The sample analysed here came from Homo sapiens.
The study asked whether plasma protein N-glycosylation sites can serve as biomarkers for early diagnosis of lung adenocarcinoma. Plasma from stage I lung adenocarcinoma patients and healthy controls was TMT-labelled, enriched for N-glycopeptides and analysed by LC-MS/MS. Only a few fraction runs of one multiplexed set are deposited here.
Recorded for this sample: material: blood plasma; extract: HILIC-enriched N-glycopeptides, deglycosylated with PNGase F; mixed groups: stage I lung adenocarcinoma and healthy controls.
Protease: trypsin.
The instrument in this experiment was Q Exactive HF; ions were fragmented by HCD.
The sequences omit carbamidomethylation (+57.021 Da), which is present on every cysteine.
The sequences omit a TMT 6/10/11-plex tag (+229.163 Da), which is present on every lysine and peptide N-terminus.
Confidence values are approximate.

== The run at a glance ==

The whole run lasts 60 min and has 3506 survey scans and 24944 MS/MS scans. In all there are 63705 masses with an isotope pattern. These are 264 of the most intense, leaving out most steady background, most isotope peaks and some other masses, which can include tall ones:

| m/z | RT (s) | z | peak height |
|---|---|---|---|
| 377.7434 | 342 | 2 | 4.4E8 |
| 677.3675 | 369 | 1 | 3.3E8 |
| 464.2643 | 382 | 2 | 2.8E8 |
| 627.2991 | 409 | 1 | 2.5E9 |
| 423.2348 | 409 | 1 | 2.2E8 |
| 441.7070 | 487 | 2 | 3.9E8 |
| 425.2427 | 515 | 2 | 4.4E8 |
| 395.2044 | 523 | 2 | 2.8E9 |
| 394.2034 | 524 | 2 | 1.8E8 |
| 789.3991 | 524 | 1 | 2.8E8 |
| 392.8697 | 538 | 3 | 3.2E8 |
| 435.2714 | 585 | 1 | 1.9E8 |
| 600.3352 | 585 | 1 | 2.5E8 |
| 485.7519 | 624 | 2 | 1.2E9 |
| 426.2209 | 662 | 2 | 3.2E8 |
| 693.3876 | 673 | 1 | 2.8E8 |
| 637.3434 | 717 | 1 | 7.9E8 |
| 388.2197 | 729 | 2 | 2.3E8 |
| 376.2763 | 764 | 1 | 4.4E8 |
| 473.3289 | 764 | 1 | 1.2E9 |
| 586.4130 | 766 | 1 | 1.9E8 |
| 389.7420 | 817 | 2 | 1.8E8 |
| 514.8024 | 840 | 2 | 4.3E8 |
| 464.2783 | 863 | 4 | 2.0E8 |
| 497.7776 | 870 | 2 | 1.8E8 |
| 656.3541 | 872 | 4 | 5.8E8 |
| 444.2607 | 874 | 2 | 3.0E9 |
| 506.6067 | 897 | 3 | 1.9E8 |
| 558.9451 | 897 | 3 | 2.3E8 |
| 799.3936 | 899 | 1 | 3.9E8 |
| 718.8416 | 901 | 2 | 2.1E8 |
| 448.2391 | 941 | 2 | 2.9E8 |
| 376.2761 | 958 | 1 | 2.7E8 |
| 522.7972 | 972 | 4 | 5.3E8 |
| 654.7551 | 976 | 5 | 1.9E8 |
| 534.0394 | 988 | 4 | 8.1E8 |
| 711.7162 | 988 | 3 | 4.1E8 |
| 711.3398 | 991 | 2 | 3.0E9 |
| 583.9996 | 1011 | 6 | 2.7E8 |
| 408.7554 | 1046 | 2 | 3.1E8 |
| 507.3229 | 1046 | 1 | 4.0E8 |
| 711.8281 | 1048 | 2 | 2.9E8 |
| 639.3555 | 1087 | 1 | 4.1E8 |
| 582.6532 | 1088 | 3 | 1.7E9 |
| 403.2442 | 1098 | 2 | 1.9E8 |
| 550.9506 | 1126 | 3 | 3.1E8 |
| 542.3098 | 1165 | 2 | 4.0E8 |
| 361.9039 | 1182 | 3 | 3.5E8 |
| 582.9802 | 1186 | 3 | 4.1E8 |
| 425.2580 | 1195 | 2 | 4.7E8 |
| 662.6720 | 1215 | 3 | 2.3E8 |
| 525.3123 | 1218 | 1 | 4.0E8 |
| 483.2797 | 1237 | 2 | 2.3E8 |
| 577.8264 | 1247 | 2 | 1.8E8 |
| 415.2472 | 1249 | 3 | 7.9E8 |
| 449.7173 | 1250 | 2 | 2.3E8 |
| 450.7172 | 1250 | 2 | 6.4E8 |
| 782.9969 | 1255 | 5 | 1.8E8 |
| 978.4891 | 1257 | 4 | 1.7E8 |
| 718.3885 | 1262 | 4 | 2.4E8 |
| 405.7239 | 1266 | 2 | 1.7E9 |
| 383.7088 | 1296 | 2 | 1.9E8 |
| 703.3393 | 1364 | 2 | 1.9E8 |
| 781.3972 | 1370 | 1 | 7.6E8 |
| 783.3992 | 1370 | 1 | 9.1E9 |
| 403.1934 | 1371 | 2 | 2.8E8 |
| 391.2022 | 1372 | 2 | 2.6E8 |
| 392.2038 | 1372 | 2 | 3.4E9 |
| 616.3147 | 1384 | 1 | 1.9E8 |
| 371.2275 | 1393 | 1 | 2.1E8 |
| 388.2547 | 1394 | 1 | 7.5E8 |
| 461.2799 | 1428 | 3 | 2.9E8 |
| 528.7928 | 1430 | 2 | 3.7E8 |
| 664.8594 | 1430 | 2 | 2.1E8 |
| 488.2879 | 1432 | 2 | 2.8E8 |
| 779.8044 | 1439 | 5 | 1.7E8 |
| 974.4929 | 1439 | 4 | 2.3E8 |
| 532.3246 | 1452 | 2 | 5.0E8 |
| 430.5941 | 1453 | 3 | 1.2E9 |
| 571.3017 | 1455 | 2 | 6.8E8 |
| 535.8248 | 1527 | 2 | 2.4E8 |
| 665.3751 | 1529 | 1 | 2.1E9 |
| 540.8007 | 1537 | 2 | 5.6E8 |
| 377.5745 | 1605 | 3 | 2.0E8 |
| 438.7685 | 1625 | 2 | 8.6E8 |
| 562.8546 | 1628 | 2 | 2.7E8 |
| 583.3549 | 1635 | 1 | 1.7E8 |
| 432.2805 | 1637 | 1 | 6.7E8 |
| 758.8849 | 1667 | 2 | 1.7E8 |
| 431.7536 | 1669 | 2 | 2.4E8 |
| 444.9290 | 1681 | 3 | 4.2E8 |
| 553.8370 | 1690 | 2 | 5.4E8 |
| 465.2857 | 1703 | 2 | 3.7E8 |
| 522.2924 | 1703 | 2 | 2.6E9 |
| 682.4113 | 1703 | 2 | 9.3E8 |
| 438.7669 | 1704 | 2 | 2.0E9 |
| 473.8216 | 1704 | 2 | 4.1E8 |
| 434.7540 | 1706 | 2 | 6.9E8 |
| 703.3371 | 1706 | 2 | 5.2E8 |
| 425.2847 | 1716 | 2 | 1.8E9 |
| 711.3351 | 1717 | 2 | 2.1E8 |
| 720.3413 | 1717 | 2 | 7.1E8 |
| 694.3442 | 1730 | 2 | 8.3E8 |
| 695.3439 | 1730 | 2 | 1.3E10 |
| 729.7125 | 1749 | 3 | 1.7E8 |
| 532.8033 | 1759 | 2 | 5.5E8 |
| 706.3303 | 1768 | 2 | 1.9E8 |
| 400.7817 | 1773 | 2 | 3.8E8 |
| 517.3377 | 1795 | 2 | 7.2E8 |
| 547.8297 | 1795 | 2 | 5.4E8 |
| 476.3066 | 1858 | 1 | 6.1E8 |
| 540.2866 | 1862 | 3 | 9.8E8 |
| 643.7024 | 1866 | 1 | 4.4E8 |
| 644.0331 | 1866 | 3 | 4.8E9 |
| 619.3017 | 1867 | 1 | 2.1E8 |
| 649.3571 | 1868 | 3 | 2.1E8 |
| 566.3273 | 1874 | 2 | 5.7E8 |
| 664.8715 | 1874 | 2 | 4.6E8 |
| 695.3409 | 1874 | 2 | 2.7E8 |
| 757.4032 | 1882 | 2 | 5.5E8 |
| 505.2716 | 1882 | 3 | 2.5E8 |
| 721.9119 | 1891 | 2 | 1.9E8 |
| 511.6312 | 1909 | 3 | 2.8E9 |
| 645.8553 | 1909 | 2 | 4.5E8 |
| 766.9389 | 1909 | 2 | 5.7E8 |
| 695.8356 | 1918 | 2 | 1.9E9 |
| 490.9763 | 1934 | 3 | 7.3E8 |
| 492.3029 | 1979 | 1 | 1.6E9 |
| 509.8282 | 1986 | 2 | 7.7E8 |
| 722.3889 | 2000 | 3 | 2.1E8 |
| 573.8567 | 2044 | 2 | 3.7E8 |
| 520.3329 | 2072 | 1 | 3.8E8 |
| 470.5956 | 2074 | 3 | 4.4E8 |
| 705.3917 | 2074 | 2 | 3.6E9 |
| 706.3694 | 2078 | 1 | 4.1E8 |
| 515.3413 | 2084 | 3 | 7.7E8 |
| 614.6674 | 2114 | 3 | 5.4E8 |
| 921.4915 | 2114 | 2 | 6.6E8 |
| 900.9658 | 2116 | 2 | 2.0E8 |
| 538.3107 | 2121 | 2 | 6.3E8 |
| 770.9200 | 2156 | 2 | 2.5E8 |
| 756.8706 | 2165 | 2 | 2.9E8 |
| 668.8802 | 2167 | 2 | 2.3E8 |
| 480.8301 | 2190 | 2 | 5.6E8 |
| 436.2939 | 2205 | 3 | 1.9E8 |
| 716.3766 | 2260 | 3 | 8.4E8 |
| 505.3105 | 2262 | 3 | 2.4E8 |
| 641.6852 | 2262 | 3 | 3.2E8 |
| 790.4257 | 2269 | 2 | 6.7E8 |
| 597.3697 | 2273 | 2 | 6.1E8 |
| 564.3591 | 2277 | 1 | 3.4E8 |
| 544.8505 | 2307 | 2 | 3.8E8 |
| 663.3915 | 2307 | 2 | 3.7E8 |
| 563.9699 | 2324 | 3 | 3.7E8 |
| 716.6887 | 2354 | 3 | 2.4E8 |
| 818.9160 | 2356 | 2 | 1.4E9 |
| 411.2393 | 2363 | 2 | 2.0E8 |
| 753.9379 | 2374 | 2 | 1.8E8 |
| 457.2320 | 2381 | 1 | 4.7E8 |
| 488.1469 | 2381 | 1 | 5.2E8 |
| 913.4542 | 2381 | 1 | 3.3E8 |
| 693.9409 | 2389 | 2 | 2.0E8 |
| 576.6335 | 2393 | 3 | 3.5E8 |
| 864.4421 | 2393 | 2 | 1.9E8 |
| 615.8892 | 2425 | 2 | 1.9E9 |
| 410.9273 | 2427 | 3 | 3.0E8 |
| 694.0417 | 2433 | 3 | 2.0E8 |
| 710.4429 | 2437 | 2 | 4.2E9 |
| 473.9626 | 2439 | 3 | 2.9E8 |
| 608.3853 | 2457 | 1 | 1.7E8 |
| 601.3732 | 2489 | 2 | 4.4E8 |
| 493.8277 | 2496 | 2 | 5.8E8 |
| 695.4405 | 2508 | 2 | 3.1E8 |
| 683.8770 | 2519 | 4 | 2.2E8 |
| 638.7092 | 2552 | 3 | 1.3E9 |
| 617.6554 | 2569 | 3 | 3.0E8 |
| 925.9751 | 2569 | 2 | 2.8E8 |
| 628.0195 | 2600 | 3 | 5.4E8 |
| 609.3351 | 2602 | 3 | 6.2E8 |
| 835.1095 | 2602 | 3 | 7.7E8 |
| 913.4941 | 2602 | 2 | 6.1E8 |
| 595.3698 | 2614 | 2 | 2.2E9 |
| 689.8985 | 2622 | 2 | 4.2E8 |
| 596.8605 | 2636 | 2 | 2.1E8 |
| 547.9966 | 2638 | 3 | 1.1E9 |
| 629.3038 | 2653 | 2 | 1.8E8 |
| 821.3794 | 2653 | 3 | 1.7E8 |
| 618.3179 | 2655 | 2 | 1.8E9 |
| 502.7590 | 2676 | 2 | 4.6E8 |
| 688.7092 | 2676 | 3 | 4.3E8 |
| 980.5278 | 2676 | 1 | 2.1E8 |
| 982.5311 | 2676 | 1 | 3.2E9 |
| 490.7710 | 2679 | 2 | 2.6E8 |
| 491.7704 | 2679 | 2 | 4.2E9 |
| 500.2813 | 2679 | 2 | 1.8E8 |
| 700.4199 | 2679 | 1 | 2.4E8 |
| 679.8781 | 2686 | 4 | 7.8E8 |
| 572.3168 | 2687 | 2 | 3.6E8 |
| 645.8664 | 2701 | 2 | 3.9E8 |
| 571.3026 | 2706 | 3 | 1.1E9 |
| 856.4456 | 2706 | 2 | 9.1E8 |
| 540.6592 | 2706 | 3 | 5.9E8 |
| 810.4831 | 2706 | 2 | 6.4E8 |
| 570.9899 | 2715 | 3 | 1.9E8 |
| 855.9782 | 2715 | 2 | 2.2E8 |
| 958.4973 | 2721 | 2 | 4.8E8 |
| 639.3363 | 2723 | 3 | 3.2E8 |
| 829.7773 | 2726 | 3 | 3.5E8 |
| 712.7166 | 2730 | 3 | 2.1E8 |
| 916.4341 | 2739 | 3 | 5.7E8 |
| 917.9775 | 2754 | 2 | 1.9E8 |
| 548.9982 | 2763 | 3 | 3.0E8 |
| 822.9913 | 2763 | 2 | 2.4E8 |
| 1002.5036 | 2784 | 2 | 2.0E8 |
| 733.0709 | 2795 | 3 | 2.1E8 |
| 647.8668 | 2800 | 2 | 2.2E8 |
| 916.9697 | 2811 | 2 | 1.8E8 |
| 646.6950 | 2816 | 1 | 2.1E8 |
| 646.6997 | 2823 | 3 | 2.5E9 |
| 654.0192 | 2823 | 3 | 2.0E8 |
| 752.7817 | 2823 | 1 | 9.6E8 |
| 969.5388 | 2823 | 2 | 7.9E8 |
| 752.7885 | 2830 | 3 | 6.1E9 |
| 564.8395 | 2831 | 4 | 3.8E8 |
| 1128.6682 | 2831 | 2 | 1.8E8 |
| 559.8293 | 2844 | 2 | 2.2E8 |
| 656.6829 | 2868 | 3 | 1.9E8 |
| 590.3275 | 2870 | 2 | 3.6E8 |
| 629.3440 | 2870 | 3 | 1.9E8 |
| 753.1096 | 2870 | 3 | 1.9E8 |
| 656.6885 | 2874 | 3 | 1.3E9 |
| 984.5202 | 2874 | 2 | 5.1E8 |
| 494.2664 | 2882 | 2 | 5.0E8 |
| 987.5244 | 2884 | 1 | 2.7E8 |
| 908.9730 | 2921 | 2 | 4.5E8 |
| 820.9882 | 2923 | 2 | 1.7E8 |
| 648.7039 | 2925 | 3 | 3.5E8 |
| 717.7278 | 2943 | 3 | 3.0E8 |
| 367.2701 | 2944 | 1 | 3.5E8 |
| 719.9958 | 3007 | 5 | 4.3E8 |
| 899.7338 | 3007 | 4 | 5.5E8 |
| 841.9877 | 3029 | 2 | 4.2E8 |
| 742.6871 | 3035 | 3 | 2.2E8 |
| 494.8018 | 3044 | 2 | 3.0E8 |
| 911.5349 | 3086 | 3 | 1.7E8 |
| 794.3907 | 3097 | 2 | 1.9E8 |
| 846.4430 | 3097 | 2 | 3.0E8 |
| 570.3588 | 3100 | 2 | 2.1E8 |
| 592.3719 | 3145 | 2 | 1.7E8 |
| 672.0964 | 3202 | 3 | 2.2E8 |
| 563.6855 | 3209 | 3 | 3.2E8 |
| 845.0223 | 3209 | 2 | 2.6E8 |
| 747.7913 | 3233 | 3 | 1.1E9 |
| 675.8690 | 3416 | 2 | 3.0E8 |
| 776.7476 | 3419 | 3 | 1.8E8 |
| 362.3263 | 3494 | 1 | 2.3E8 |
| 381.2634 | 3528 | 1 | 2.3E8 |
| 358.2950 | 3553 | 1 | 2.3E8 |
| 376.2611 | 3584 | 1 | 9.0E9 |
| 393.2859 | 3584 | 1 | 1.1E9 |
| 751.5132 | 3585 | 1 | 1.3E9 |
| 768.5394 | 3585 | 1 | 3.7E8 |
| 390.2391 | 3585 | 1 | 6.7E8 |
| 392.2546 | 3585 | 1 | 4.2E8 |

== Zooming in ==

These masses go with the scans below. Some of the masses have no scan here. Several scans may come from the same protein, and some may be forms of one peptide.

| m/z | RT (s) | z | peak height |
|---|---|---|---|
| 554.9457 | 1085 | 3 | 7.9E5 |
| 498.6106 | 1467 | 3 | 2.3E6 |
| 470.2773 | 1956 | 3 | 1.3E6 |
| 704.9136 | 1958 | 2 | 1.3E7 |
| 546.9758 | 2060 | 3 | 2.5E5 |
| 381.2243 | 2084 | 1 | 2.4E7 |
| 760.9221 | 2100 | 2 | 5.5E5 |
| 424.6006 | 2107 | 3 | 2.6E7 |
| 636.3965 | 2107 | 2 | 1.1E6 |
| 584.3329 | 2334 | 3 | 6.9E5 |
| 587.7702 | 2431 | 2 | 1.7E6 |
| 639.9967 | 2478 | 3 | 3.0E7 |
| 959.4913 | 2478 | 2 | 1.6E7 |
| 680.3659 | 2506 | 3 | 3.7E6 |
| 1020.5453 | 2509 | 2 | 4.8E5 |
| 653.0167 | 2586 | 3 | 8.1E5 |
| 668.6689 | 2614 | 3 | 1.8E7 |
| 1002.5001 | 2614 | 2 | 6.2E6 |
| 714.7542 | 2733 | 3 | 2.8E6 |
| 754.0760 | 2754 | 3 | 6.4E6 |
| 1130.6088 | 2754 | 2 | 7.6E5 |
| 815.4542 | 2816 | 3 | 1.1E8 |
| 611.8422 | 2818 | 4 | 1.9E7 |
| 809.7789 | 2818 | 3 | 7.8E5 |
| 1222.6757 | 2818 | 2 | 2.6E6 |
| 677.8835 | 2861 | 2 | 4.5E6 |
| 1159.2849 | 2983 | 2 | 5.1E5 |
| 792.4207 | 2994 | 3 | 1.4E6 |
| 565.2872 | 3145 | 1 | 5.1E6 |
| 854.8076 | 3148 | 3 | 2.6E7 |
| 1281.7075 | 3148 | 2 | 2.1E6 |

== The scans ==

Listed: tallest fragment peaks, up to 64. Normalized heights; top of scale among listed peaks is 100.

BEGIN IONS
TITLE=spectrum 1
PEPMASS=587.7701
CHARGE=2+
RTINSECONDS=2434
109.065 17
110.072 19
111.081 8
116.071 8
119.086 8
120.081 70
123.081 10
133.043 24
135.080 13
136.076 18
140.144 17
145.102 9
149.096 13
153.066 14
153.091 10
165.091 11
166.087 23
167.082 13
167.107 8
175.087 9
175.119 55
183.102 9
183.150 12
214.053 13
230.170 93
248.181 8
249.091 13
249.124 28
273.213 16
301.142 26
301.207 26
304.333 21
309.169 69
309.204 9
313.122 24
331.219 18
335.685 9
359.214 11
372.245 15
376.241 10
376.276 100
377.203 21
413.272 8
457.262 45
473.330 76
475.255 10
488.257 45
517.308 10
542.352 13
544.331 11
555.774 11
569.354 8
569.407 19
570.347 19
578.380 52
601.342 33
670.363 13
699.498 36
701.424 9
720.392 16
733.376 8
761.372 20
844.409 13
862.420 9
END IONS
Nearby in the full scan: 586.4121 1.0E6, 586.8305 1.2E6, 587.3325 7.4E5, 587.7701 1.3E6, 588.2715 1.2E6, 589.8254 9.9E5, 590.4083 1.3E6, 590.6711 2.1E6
Suggested sequence: EELCTM[+15.9949]F 0.99
Fragment matches: immonium F 120.081; immonium C(cam) 133.043; y1 166.087; tag ion 230.170; y2-64 249.124; y2 313.122; a1 331.219; b1 359.214; b2 488.257; p-64^2 555.774; b3 601.342; a4 733.376; b4 761.372; b5-18 844.409; b5 862.420

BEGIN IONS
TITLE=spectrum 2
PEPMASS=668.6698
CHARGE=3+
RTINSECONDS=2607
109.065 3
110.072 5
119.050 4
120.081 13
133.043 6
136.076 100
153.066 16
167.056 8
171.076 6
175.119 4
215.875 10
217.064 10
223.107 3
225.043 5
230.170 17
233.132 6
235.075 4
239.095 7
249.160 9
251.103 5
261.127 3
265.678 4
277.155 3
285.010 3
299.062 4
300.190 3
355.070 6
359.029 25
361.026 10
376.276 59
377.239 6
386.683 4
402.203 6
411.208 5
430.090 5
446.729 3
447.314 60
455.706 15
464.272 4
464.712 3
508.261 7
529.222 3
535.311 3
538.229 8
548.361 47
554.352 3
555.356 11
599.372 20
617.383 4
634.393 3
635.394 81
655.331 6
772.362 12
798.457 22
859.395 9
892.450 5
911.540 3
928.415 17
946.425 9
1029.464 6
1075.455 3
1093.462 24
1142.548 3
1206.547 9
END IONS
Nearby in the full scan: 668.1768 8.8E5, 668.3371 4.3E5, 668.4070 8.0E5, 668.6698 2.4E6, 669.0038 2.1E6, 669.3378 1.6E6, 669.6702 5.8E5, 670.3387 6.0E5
Suggested sequence: YDFN[+0.9840]SSM[+15.9949]LYSTAK as its M+2 isotope 0.85; else YDFNSSM[+15.9949]LYSTAK as its M+3 isotope 0.05
Fragment matches for the leading candidate: immonium F 120.081; immonium Y 136.076; internal SM[+15.9949]-18 217.064; internal YS-28 223.107; tag ion 230.170; internal M[+15.9949]L-28 233.132; internal SM[+15.9949] 235.075; internal LY-28 249.160; internal YS 251.103; internal M[+15.9949]L 261.127; y3-18^2 265.678; internal LY 277.155; y1 376.276; y2 447.314; b2 508.261; y3 548.361; y4-18 617.383; y4 635.394; b3 655.331; y5 798.457; y6 911.540

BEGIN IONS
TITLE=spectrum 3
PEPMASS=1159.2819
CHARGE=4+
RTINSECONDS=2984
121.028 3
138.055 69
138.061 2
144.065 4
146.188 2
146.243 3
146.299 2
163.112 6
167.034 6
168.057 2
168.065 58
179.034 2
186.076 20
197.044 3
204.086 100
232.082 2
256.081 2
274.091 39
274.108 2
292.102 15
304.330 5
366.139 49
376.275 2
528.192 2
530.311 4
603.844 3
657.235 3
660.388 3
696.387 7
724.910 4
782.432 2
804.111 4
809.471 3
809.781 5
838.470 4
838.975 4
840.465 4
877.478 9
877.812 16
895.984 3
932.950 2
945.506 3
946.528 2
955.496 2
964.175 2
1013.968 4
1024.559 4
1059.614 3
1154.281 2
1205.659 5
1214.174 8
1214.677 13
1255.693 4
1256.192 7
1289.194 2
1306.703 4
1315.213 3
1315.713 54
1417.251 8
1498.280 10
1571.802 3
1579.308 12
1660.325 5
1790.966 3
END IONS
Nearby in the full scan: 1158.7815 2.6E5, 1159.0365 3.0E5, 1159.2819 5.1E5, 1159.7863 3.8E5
Suggested sequence: TIHDLHLFIENIDFN[+2204.7724]K as its M+2 isotope 0.90
Fragment matches: HexNAc fragment oxonium 138.055; HexNAc fragment oxonium 144.065; HexNAc-2H2O oxonium 168.065; HexNAc-H2O oxonium 186.076; HexNAc oxonium 204.086; NeuAc-H2O oxonium 274.091; NeuAc oxonium 292.102; HexHexNAc oxonium 366.139; y1 376.275; Hex2HexNAc oxonium 528.192; b7^2 530.311; b8^2 603.844; HexHexNAcNeuAc oxonium 657.235; b9^2 660.388; b4 696.387; b10^2 724.910; b5 809.471; Y0^3 809.781; b12^2 838.470; b12^2+i 838.975; Y1^3 877.478; Y1^3+i 877.812; b13^2 895.984; b6 946.528; b7 1059.614; Y0^2 1214.174; Y0^2+i 1214.677; Y1^2 1315.713; Y2^2 1417.251; Y3^2 1498.280; Y4^2 1579.308; Y5^2 1660.325; b13 1790.966

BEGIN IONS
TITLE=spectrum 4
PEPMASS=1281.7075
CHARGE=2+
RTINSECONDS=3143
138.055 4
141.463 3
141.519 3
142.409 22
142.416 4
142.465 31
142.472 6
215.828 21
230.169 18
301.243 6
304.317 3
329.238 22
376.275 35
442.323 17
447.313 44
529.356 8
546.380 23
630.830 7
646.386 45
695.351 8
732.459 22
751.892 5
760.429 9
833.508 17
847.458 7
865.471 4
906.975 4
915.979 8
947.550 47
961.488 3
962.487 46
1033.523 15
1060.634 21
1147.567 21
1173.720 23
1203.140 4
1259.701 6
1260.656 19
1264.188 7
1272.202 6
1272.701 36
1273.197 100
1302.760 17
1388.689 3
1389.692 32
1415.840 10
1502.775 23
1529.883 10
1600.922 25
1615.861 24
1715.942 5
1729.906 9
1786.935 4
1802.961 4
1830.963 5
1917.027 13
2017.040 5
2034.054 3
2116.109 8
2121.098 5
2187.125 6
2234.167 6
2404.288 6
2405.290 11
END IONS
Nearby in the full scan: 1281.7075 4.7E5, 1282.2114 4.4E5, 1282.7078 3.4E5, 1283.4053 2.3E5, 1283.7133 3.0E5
Suggested sequence: VLSN[+0.9840]NSDANLELINTWVAK as its M+2 isotope 0.55; else VLSNN[+0.9840]SDANLELINTWVAK as its M+2 isotope 0.20; else VLSNNSDANLELINTWVAK as its M+3 isotope 0.10
Fragment matches for the leading candidate: tag ion 230.169; a1 301.243; b1 329.238; y1 376.275; b2 442.323; y2 447.313; b3 529.356; y3 546.380; y4 732.459; y5 833.508; y6 947.550; y7 1060.634; y8 1173.720; y9 1302.760; y10 1415.840; y11 1529.883; y12 1600.922; y13 1715.942; y15 1917.027

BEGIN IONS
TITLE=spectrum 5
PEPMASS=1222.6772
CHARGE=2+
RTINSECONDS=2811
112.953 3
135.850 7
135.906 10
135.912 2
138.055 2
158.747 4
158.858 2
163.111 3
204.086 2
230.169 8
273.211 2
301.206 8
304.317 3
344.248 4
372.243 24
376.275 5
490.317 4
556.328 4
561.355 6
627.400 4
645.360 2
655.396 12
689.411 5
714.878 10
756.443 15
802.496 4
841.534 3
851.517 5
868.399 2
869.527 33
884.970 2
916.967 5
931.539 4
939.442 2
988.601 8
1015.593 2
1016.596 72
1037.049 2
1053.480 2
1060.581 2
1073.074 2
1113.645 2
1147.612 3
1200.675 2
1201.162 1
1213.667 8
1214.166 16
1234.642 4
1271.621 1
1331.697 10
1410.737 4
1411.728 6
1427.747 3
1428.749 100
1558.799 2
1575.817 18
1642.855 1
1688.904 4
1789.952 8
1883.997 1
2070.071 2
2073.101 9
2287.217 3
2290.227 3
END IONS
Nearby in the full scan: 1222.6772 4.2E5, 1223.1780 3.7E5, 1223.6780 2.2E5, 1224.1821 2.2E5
Suggested sequence: AAPSVTLFPPSSEELQANK 0.99
Fragment matches: tag ion 230.169; a1 273.211; b1 301.206; a2 344.248; b2 372.243; y1 376.275; y2 490.317; b4 556.328; y3 561.355; a5 627.400; internal PSVTLF 645.360; b5 655.396; y4 689.411; y11^2 714.878; b6 756.443; y5 802.496; a7 841.534; b7-18 851.517; b7 869.527; y6 931.539; a8 988.601; b8 1016.596; y17^2 1037.049; y7 1060.581; b9 1113.645; y8 1147.612; p-18^2 1213.667; p-17^2 1214.166; y9 1234.642; y10 1331.697; y11-18 1410.737; y11-17 1411.728; y11 1428.749; y12-17 1558.799; y12 1575.817; b14 1642.855; y13 1688.904; y14 1789.952; b16 1883.997; y17 2073.101

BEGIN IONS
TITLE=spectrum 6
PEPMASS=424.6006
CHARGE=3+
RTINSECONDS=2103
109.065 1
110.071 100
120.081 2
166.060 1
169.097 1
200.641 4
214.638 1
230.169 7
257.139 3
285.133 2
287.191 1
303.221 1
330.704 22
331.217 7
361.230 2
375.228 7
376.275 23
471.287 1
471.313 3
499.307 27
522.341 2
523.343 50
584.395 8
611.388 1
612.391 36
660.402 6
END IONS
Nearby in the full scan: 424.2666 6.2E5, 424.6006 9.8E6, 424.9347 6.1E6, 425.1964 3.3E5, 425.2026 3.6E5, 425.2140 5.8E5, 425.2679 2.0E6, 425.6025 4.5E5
Suggested sequence: TPALHFK 0.95
Fragment matches: immonium H 110.071; immonium F 120.081; internal PA 169.097; tag ion 230.169; internal HF-28 257.139; internal HF 285.133; a1 303.221; y3^2 330.704; b1 331.217; b5^2 375.228; y1 376.275; y6^2 471.287; a3 471.313; b3 499.307; y2 523.343; a4 584.395; b4 612.391; y3 660.402

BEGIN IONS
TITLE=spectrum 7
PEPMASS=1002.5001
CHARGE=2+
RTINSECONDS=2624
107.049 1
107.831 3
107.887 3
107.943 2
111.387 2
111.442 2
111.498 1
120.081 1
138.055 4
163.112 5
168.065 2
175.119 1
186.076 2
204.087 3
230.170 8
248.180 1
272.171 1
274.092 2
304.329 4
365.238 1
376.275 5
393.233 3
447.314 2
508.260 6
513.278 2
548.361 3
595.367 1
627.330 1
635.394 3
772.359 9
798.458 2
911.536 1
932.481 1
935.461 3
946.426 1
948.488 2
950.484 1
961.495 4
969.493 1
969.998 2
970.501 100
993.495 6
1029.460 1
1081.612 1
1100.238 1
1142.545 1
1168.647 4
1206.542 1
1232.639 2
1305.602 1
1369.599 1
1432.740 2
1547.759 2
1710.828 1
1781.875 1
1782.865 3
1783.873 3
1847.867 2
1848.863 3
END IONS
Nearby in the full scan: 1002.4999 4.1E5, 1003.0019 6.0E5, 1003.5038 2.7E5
Suggested sequence: YDFN[+0.9840]SSM[+15.9949]LYSTAK as its M+2 isotope 0.80; else YDFNSSM[+15.9949]LYSTAK as its M+3 isotope 0.05
Fragment matches for the leading candidate: immonium F 120.081; tag ion 230.170; a1 365.238; y1 376.275; b1 393.233; y2 447.314; b2 508.260; y3 548.361; a3 627.330; y4 635.394; y5 798.458; y6 911.536; p-64^2 969.493; p-64^2+i 969.998; p-64^2+2i 970.501; y8-64 1081.612; y9-64 1168.647; y9 1232.639

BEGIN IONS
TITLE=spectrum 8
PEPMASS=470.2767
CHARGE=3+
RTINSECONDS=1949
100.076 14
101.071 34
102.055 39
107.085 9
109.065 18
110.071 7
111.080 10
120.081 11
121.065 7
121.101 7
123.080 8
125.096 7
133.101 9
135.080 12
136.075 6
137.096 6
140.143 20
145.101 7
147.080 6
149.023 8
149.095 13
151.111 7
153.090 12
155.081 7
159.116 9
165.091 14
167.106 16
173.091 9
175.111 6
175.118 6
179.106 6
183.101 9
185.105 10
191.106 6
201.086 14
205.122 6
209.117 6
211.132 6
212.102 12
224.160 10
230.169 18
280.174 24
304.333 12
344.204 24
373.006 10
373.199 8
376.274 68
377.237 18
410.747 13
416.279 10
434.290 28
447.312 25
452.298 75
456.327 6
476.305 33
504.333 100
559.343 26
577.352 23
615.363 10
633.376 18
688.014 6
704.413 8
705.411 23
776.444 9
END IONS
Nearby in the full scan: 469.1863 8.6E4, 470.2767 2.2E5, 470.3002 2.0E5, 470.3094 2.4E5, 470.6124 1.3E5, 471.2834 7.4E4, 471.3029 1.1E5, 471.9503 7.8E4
Suggested sequence: FVTQAEGAK 0.99
Fragment matches: immonium Q 101.071; immonium E 102.055; immonium F 120.081; y2^2 224.160; tag ion 230.169; y1 376.274; b1 377.237; y2 447.312; b2 476.305; y3 504.333; b3-18 559.343; b3 577.352; y4-18 615.363; y4 633.376; y5 704.413; b4 705.411; b5 776.444

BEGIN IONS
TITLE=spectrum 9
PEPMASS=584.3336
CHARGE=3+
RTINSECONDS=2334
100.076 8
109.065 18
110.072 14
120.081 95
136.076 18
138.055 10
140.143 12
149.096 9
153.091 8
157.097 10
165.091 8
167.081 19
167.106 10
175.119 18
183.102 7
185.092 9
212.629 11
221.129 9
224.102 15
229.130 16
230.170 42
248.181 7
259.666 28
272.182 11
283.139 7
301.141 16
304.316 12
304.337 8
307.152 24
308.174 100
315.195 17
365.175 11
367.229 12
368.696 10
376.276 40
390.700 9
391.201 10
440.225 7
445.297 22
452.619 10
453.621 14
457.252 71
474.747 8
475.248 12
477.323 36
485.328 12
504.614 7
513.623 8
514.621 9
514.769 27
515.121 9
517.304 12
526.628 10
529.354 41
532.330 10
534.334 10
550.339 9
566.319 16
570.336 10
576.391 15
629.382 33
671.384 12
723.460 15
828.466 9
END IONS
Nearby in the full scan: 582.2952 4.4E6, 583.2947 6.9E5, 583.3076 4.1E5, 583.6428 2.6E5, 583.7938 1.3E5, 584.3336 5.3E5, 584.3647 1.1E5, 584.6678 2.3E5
Suggested sequence: NRN[+0.9840]NALDFVTK 0.65; else N[+0.9840]RNNALDFVTK 0.30
Fragment matches for the leading candidate: immonium F 120.081; tag ion 230.170; b3^2 308.174; y1 376.276; b6^2 457.252; y2 477.323; b7^2 514.769; y3 576.391; y4 723.460

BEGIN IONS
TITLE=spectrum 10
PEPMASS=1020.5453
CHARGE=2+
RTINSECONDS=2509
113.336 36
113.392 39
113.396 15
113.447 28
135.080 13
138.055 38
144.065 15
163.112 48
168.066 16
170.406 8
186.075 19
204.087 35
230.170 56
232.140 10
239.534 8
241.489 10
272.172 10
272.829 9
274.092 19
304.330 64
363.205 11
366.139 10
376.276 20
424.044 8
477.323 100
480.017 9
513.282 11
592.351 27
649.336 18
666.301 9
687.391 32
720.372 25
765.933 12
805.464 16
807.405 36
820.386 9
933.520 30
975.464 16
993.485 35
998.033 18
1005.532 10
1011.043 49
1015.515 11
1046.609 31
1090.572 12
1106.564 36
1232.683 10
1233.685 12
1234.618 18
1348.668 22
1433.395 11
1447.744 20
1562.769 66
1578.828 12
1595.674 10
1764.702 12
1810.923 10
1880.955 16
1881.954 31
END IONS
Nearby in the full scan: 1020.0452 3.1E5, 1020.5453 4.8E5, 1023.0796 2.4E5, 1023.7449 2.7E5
Suggested sequence: SGSSTASWIQNVDTK as its M+1 isotope 0.99
Fragment matches: tag ion 230.170; y1 376.276; y2 477.323; y3 592.351; b5 649.336; b6 720.372; y5 805.464; b7 807.405; y6 933.520; b8 993.485; p-18^2 1011.043; y7 1046.609; b9 1106.564; y8 1232.683; y8+i 1233.685; b10 1234.618; b11 1348.668; b12 1447.744; b13 1562.769; y12 1578.828

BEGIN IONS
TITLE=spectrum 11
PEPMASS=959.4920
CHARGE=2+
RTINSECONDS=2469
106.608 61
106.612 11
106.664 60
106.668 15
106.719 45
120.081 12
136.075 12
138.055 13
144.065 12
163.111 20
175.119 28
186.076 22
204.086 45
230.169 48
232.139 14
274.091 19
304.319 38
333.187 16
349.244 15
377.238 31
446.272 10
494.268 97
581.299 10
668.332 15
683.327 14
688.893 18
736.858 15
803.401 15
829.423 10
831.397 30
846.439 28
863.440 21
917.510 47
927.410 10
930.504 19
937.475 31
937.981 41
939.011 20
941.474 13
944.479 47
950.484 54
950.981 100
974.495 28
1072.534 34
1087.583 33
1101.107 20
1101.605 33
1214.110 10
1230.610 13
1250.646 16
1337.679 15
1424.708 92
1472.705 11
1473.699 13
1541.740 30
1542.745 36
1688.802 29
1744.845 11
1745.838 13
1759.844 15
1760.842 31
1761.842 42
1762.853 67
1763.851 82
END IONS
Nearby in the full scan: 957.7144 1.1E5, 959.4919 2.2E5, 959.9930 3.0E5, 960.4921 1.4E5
Suggested sequence: FN[+0.9840]SSYLQGTNQITGR as its M+2 isotope 0.85
Fragment matches: immonium F 120.081; immonium Y 136.075; y1 175.119; tag ion 230.169; y2 232.139; y3 333.187; a1 349.244; b1 377.238; y4 446.272; y8 846.439; y9 974.495; y10 1087.583; y11 1250.646; y12 1337.679; y13 1424.708

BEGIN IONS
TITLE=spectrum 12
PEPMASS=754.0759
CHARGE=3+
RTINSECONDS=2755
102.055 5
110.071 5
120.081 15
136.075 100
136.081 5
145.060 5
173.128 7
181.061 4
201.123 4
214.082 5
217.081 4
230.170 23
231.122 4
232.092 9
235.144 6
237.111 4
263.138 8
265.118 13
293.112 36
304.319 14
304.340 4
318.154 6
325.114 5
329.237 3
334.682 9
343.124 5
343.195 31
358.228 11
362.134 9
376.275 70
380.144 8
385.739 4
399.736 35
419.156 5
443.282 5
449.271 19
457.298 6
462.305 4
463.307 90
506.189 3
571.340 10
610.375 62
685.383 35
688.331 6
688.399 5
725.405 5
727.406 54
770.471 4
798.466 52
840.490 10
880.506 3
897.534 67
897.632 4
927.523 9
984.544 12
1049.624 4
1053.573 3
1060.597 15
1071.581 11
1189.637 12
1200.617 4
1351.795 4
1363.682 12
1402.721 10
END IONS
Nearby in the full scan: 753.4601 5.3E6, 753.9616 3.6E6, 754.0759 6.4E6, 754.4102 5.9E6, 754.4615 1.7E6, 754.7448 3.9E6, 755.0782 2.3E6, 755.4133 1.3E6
Suggested sequence: VNQNLVYESGSLN[+0.9840]FSK as its M+2 isotope 0.90
Fragment matches: immonium E 102.055; immonium F 120.081; immonium Y 136.075; internal SG 145.060; internal SL-28 173.128; internal SL 201.123; internal SGS-18 214.082; internal ES 217.081; tag ion 230.170; internal SGS 232.092; internal VY-28 235.144; internal VY 263.138; internal YE-28 265.118; internal YE 293.112; b1 329.237; internal YES-18 362.134; y1 376.275; internal YES 380.144; b2 443.282; y2 463.307; b3 571.340; y3 610.375; b4 685.383; y4 725.405; a5 770.471; b5 798.466; b6-17 880.506; b6 897.534; b7 1060.597; b8 1189.637; b11-18 1402.721

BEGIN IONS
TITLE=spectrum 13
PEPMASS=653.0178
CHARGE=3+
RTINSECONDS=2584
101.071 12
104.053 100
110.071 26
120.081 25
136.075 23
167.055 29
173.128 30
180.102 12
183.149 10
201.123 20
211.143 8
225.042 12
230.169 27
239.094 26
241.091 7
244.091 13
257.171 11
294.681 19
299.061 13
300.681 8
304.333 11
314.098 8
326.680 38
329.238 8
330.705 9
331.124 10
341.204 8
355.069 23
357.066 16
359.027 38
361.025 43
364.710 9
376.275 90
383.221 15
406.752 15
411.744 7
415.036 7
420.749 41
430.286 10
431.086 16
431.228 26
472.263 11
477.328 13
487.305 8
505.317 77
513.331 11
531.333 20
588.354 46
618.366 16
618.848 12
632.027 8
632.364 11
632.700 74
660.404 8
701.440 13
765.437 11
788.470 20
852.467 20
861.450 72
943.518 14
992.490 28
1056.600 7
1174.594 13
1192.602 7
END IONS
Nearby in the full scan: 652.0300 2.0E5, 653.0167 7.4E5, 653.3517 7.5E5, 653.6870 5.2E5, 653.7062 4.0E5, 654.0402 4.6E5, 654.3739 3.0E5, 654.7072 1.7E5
Suggested sequence: VTTSQDMLSIM[+15.9949]EK 0.99
Fragment matches: immonium Q 101.071; immonium M 104.053; tag ion 230.169; y3-64^2 294.681; y3^2 326.680; b1 329.238; internal SQD 331.124; y1 376.275; y4^2 383.221; b2 430.286; y2-18 487.305; y2 505.317; b3 531.333; y3-64 588.354; b4 618.366; y4-64 701.440; y4 765.437; y5-64 788.470; y5 852.467; b6 861.450; b7 992.490; b9-18 1174.594; b9 1192.602

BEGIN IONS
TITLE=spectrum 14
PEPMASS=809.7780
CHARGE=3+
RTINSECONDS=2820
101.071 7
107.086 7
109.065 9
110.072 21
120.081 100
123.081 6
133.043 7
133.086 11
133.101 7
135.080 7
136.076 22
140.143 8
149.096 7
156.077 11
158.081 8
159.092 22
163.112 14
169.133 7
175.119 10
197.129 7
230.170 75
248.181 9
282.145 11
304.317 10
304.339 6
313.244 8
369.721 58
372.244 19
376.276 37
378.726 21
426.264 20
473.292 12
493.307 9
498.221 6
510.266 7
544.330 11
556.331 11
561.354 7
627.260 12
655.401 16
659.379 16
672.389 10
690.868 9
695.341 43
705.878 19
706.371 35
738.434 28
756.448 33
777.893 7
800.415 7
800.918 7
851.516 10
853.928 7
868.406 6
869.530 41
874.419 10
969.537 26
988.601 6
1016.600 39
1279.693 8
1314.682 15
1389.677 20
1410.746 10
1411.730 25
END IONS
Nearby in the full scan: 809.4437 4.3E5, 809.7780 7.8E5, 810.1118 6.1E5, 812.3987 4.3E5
Suggested sequence: AAPSVTLFPPSSEELQAN[-17.0265]K 0.45; else AAPSVTLFPPSSEELQ[-17.0265]ANK 0.20
Fragment matches for the leading candidate: immonium Q 101.071; immonium F 120.081; tag ion 230.170; internal PPS 282.145; b2 372.244; y1 376.276; y2 473.292; internal PPSSE 498.221; y3 544.330; b4 556.331; internal PPSSEE 627.260; b5 655.401; y4 672.389; y11^2 706.371; b6-18 738.434; b6 756.448; b7-18 851.516; b7 869.530; a8 988.601; b8 1016.600; y10 1314.682; y11 1411.730

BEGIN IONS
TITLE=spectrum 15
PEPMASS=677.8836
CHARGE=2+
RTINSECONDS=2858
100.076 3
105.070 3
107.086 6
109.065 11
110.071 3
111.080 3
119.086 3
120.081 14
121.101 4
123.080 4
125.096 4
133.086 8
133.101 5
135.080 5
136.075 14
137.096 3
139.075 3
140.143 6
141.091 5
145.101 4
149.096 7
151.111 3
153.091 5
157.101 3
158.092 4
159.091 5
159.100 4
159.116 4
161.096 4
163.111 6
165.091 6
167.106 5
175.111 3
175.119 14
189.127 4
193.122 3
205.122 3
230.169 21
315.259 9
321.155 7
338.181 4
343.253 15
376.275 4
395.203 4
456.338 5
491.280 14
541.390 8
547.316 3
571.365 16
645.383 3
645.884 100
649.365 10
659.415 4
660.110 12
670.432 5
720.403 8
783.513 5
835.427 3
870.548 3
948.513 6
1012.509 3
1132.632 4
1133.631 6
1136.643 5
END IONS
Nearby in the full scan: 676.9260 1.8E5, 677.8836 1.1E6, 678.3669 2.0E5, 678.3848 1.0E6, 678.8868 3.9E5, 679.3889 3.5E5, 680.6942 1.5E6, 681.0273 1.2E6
Suggested sequence: LIDVISM[+15.9949]YR 0.99
Fragment matches: immonium Y 136.075; y1-17 158.092; y1 175.119; tag ion 230.169; a1 315.259; y2-17 321.155; y2 338.181; b1 343.253; b2 456.338; b3 571.365; p-64^2 645.884; b4 670.432; y6-64 720.403; b5 783.513; y7-64 835.427; b6 870.548; y8-64 948.513; y8 1012.509

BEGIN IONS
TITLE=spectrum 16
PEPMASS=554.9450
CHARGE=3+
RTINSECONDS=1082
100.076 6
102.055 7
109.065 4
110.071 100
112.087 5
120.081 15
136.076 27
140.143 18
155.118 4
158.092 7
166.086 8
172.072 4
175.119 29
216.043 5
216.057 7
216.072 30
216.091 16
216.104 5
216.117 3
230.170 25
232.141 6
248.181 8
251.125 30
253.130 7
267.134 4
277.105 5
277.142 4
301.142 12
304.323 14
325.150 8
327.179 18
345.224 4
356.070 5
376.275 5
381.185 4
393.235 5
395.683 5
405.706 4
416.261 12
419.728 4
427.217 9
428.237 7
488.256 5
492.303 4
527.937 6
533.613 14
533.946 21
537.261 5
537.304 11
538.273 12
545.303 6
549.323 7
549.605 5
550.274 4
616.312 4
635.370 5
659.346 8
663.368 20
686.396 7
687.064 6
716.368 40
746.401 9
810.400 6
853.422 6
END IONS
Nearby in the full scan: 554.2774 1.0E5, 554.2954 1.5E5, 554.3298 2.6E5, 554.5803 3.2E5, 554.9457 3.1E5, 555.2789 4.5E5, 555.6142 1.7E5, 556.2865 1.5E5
Suggested sequence: YVGNM[+15.9949]HGNEALGR 0.99
Fragment matches: immonium E 102.055; immonium H 110.071; immonium R-17 112.087; immonium Y 136.076; y1-17 158.092; internal GN 172.072; y1 175.119; tag ion 230.170; y2 232.141; y3 345.224; b1 393.235; y4 416.261; y8^2 427.217; b2 492.303; p-64^3 533.613; p-64^3+i 533.946; y5 545.303; b3 549.323; a4 635.370; y6 659.346; b4 663.368; y7 716.368; b5-64 746.401; b5 810.400; y8 853.422

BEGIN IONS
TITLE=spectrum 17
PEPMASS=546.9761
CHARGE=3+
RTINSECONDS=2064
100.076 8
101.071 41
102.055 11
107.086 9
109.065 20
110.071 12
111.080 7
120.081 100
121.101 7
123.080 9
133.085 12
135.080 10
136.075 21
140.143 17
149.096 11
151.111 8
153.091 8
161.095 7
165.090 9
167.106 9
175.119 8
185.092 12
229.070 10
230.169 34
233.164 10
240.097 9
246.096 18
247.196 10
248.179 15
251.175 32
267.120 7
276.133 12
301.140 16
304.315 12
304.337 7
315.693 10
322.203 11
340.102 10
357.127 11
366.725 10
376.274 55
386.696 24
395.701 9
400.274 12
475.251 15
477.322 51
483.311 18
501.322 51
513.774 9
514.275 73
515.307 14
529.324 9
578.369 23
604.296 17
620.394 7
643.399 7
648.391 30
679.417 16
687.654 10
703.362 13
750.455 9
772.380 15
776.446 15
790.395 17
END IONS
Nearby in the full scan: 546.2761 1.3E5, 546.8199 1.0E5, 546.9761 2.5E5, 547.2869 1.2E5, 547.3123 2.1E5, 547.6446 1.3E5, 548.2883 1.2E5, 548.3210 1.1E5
Suggested sequence: NMEVSVATTTK 0.99
Fragment matches: immonium E 102.055; tag ion 230.169; y5-18^2 366.725; y1 376.274; b2 475.251; y2 477.322; y3 578.369; b3 604.296; y4 679.417; b4 703.362; y5 750.455; b5-18 772.380; b5 790.395

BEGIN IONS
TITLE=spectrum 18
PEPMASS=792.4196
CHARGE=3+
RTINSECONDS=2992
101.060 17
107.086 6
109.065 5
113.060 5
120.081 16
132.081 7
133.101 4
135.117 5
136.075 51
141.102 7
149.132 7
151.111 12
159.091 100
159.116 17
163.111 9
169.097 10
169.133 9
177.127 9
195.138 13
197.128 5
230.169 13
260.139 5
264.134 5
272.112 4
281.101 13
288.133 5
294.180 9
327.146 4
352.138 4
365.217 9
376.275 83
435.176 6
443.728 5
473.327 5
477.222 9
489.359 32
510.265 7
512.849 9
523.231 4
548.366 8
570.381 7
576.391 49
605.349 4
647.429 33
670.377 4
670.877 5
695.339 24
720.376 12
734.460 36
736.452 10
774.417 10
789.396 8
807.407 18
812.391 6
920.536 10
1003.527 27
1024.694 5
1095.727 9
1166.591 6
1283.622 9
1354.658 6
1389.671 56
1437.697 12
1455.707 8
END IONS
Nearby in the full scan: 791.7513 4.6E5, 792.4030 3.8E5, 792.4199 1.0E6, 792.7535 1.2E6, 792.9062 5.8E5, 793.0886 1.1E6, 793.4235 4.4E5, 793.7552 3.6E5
Suggested sequence: FEVDSPVYN[+0.9840]ATWSASLK as its M+2 isotope 0.80; else FEVDSPVYNATWSASLK as its M+3 isotope 0.10
Fragment matches for the leading candidate: immonium F 120.081; immonium Y 136.075; immonium W 159.091; internal PV-28 169.133; internal PV 197.128; tag ion 230.169; internal TW-28 260.139; internal TW 288.133; y1 376.275; y2 489.359; y3 576.391; b3 605.349; y4 647.429; b4 720.376; y5 734.460; b5-18 789.396; b5 807.407; y6 920.536; b7 1003.527; b8 1166.591

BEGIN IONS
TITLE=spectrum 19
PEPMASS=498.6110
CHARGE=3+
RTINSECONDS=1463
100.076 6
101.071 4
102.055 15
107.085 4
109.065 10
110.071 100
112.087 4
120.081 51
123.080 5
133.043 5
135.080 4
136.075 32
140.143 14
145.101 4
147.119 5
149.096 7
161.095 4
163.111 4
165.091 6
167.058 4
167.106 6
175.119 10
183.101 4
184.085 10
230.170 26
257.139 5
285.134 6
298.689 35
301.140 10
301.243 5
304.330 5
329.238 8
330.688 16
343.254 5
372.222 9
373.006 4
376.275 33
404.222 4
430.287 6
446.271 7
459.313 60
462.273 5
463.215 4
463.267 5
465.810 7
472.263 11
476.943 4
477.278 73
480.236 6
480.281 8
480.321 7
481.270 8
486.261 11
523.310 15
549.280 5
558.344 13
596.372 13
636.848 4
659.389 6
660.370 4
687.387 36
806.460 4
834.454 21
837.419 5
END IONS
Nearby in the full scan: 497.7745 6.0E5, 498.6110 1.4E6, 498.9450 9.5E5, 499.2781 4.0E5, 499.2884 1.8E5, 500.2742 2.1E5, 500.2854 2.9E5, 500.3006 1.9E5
Suggested sequence: VTQEFHM[+15.9949]K 0.99
Fragment matches: immonium Q 101.071; immonium E 102.055; immonium H 110.071; immonium F 120.081; tag ion 230.170; y3-64^2 298.689; a1 301.243; b1 329.238; y3^2 330.688; y4-64^2 372.222; y1 376.275; y4^2 404.222; b2 430.287; y2-64 459.313; p-64^3 477.278; b6^2 486.261; y2 523.310; b3 558.344; y3-64 596.372; a4 659.389; y3 660.370; b4 687.387; a5 806.460; b5 834.454

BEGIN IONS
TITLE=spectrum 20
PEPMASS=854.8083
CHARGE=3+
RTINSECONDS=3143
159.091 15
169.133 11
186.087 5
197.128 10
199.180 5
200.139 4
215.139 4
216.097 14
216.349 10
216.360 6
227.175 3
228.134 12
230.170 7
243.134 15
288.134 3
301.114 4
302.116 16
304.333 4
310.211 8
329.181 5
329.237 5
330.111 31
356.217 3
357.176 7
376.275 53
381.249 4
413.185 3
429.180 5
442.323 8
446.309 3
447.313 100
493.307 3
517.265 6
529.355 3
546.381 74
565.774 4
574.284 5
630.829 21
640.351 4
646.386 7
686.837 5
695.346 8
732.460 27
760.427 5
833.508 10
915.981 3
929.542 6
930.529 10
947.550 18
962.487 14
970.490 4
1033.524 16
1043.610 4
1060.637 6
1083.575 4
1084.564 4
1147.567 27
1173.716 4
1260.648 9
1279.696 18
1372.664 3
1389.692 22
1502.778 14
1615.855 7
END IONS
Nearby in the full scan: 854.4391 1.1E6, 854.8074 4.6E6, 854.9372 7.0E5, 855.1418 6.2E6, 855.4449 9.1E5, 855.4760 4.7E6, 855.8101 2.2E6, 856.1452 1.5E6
Suggested sequence: VLSNNSDAN[+0.9840]LELINTWVAK as its M+2 isotope 0.30; else VLSNN[+0.9840]SDANLELINTWVAK as its M+2 isotope 0.30; else VLSN[+0.9840]NSDANLELINTWVAK as its M+2 isotope 0.20; else VLSNNSDANLELINTWVAK as its M+3 isotope 0.10
Fragment matches for the leading candidate: immonium W 159.091; internal LI-28 199.180; internal IN-28 200.139; internal LE-28 215.139; internal NT 216.097; internal LI 227.175; internal IN 228.134; tag ion 230.170; internal LE 243.134; internal TW 288.134; internal INT 329.181; b1 329.237; internal LEL 356.217; y1 376.275; b2 442.323; y2 447.313; b3 529.355; y3 546.381; y4 732.460; y5 833.508; y6-18 929.542; y6-17 930.529; y6 947.550; y7-17 1043.610; y7 1060.637; y8 1173.716

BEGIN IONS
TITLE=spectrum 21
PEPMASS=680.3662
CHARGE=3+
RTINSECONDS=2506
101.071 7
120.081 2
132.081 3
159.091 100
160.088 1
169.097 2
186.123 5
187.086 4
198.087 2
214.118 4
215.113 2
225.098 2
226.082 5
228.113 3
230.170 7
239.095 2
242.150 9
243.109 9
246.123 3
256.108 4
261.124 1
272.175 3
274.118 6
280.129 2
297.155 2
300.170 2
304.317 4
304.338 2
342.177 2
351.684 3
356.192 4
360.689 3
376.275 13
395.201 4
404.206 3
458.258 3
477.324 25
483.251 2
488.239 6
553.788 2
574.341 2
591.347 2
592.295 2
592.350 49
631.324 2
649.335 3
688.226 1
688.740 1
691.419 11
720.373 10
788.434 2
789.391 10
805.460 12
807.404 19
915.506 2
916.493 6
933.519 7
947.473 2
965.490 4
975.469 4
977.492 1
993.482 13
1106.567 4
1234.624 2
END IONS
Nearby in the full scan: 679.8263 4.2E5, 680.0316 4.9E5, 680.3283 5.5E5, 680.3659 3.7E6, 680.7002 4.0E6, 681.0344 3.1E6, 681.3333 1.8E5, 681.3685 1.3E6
Suggested sequence: SGSSTASWIQNVDTK 0.99
Fragment matches: immonium Q 101.071; immonium W 159.091; internal NV-28 186.123; internal NV 214.118; internal QN-28 215.113; tag ion 230.170; internal IQ 242.150; internal QN 243.109; internal SW-28 246.123; internal SW-18 256.108; internal WI-28 272.175; internal SW 274.118; internal WI 300.170; internal QNV 342.177; internal IQN 356.192; y1 376.275; y6-18^2 458.258; y2 477.324; y3-18 574.341; y3 592.350; b5-18 631.324; b5 649.335; y4 691.419; b6 720.373; y5-17 788.434; b7-18 789.391; y5 805.460; b7 807.404; y6-18 915.506; y6-17 916.493; y6 933.519; a8 965.490; b8-18 975.469; b8 993.482; b9 1106.567; b10 1234.624

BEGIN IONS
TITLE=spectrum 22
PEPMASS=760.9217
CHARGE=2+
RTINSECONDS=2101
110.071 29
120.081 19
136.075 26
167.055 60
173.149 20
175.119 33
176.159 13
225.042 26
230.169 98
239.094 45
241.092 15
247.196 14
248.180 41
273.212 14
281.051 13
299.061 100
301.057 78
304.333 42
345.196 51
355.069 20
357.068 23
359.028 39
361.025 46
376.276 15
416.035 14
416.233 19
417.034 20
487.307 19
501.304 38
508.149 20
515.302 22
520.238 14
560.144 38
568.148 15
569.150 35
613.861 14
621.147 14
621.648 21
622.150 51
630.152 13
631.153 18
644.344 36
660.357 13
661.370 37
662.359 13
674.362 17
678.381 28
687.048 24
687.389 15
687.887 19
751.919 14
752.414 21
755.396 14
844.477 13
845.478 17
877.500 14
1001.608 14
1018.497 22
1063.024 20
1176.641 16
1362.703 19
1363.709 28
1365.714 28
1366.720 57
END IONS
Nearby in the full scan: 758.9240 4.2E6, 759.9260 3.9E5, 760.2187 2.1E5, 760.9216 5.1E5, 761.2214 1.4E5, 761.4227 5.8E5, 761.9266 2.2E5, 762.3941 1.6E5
Suggested sequence: DAVEKPQEF 0.99
Fragment matches: immonium F 120.081; tag ion 230.169; b1 345.196; b2 416.233; a3 487.307; b5^2 501.304; b3 515.302; y4 520.238; b7^2 613.861; b4 644.344; b8^2 678.381; p-18^2 751.919; p-17^2 752.414; y5 877.500; b5 1001.608; y8 1176.641

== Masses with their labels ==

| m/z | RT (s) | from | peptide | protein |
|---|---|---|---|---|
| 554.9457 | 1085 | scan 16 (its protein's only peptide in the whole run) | YVGNM[+15.9949]HGNEALGR | CPN1 (rests on one peptide) |
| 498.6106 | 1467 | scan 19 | VTQEFHM[+15.9949]K | APOB |
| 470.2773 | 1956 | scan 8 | FVTQAEGAK | APOB |
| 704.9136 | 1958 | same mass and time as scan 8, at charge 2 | FVTQAEGAK | APOB |
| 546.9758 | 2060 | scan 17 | NMEVSVATTTK | APOB |
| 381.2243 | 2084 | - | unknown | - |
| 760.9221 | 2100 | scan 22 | DAVEKPQEF | APOB |
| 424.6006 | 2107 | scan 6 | TPALHFK | APOB |
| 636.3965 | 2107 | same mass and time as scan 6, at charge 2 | TPALHFK | APOB |
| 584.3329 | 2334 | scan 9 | NRN[+0.9840]NALDFVTK (site uncertain) | APOB |
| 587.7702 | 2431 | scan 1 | EELCTM[+15.9949]F | APOB |
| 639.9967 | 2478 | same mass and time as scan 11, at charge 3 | FN[+0.9840]SSYLQGTNQITGR as its M+2 isotope | APOB |
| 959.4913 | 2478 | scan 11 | FN[+0.9840]SSYLQGTNQITGR as its M+2 isotope | APOB |
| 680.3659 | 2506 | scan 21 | SGSSTASWIQNVDTK | APOB |
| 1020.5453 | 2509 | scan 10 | SGSSTASWIQNVDTK as its M+1 isotope | APOB |
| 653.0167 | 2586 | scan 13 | VTTSQDMLSIM[+15.9949]EK | SERPING1 |
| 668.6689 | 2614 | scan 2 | YDFN[+0.9840]SSM[+15.9949]LYSTAK as its M+2 isotope | APOB |
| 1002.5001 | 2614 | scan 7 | YDFN[+0.9840]SSM[+15.9949]LYSTAK as its M+2 isotope (uncertain) | APOB |
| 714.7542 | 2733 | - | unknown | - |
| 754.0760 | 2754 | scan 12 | VNQNLVYESGSLN[+0.9840]FSK as its M+2 isotope | APOB |
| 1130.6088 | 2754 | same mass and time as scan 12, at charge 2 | VNQNLVYESGSLN[+0.9840]FSK as its M+2 isotope | APOB |
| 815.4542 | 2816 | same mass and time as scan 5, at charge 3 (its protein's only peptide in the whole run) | AAPSVTLFPPSSEELQANK | IGLC2 (or a close relative) (rests on one peptide) |
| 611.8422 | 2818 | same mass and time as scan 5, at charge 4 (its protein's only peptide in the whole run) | AAPSVTLFPPSSEELQANK | IGLC2 (or a close relative) (rests on one peptide) |
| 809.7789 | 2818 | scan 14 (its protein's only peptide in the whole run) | AAPSVTLFPPSSEELQAN[-17.0265]K (only a guess) | IGLC2 (or a close relative), if the peptide is right (rests on one peptide) |
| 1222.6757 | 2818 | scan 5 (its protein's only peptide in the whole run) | AAPSVTLFPPSSEELQANK | IGLC2 (or a close relative) (rests on one peptide) |
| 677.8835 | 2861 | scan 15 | LIDVISM[+15.9949]YR | APOB |
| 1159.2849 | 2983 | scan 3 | TIHDLHLFIENIDFN[+2204.7724]K as its M+2 isotope | APOB |
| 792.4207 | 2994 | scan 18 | FEVDSPVYN[+0.9840]ATWSASLK as its M+2 isotope (uncertain) | APOB |
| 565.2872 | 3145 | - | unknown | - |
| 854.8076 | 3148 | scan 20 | VLSNNSDAN[+0.9840]LELINTWVAK as its M+2 isotope (uncertain) | SERPING1 |
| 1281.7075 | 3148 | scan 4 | VLSN[+0.9840]NSDANLELINTWVAK as its M+2 isotope (uncertain) | SERPING1 |

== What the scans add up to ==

- Scans 1, 2, 3, 6, 7, 8, 9, 10, 11, 12, 15, 17, 18, 19, 21 and 22: 14 peptides of Apolipoprotein B-100 (APOB, P04114). These scans cover residues 1035-1043, 1318-1324, 1522-1536, 2044-2052, 2225-2255, 2970-2985, 3211-3221, 3420-3430, 3462-3474, 3887-3903, 4178-4185, 4214-4220 and 4262-4270 of its 4563 residues.
- Scans 4, 13 and 20: 2 peptides of Plasma protease C1 inhibitor (SERPING1, P05155). These scans cover residues 250-268 and 403-415 of its 500 residues.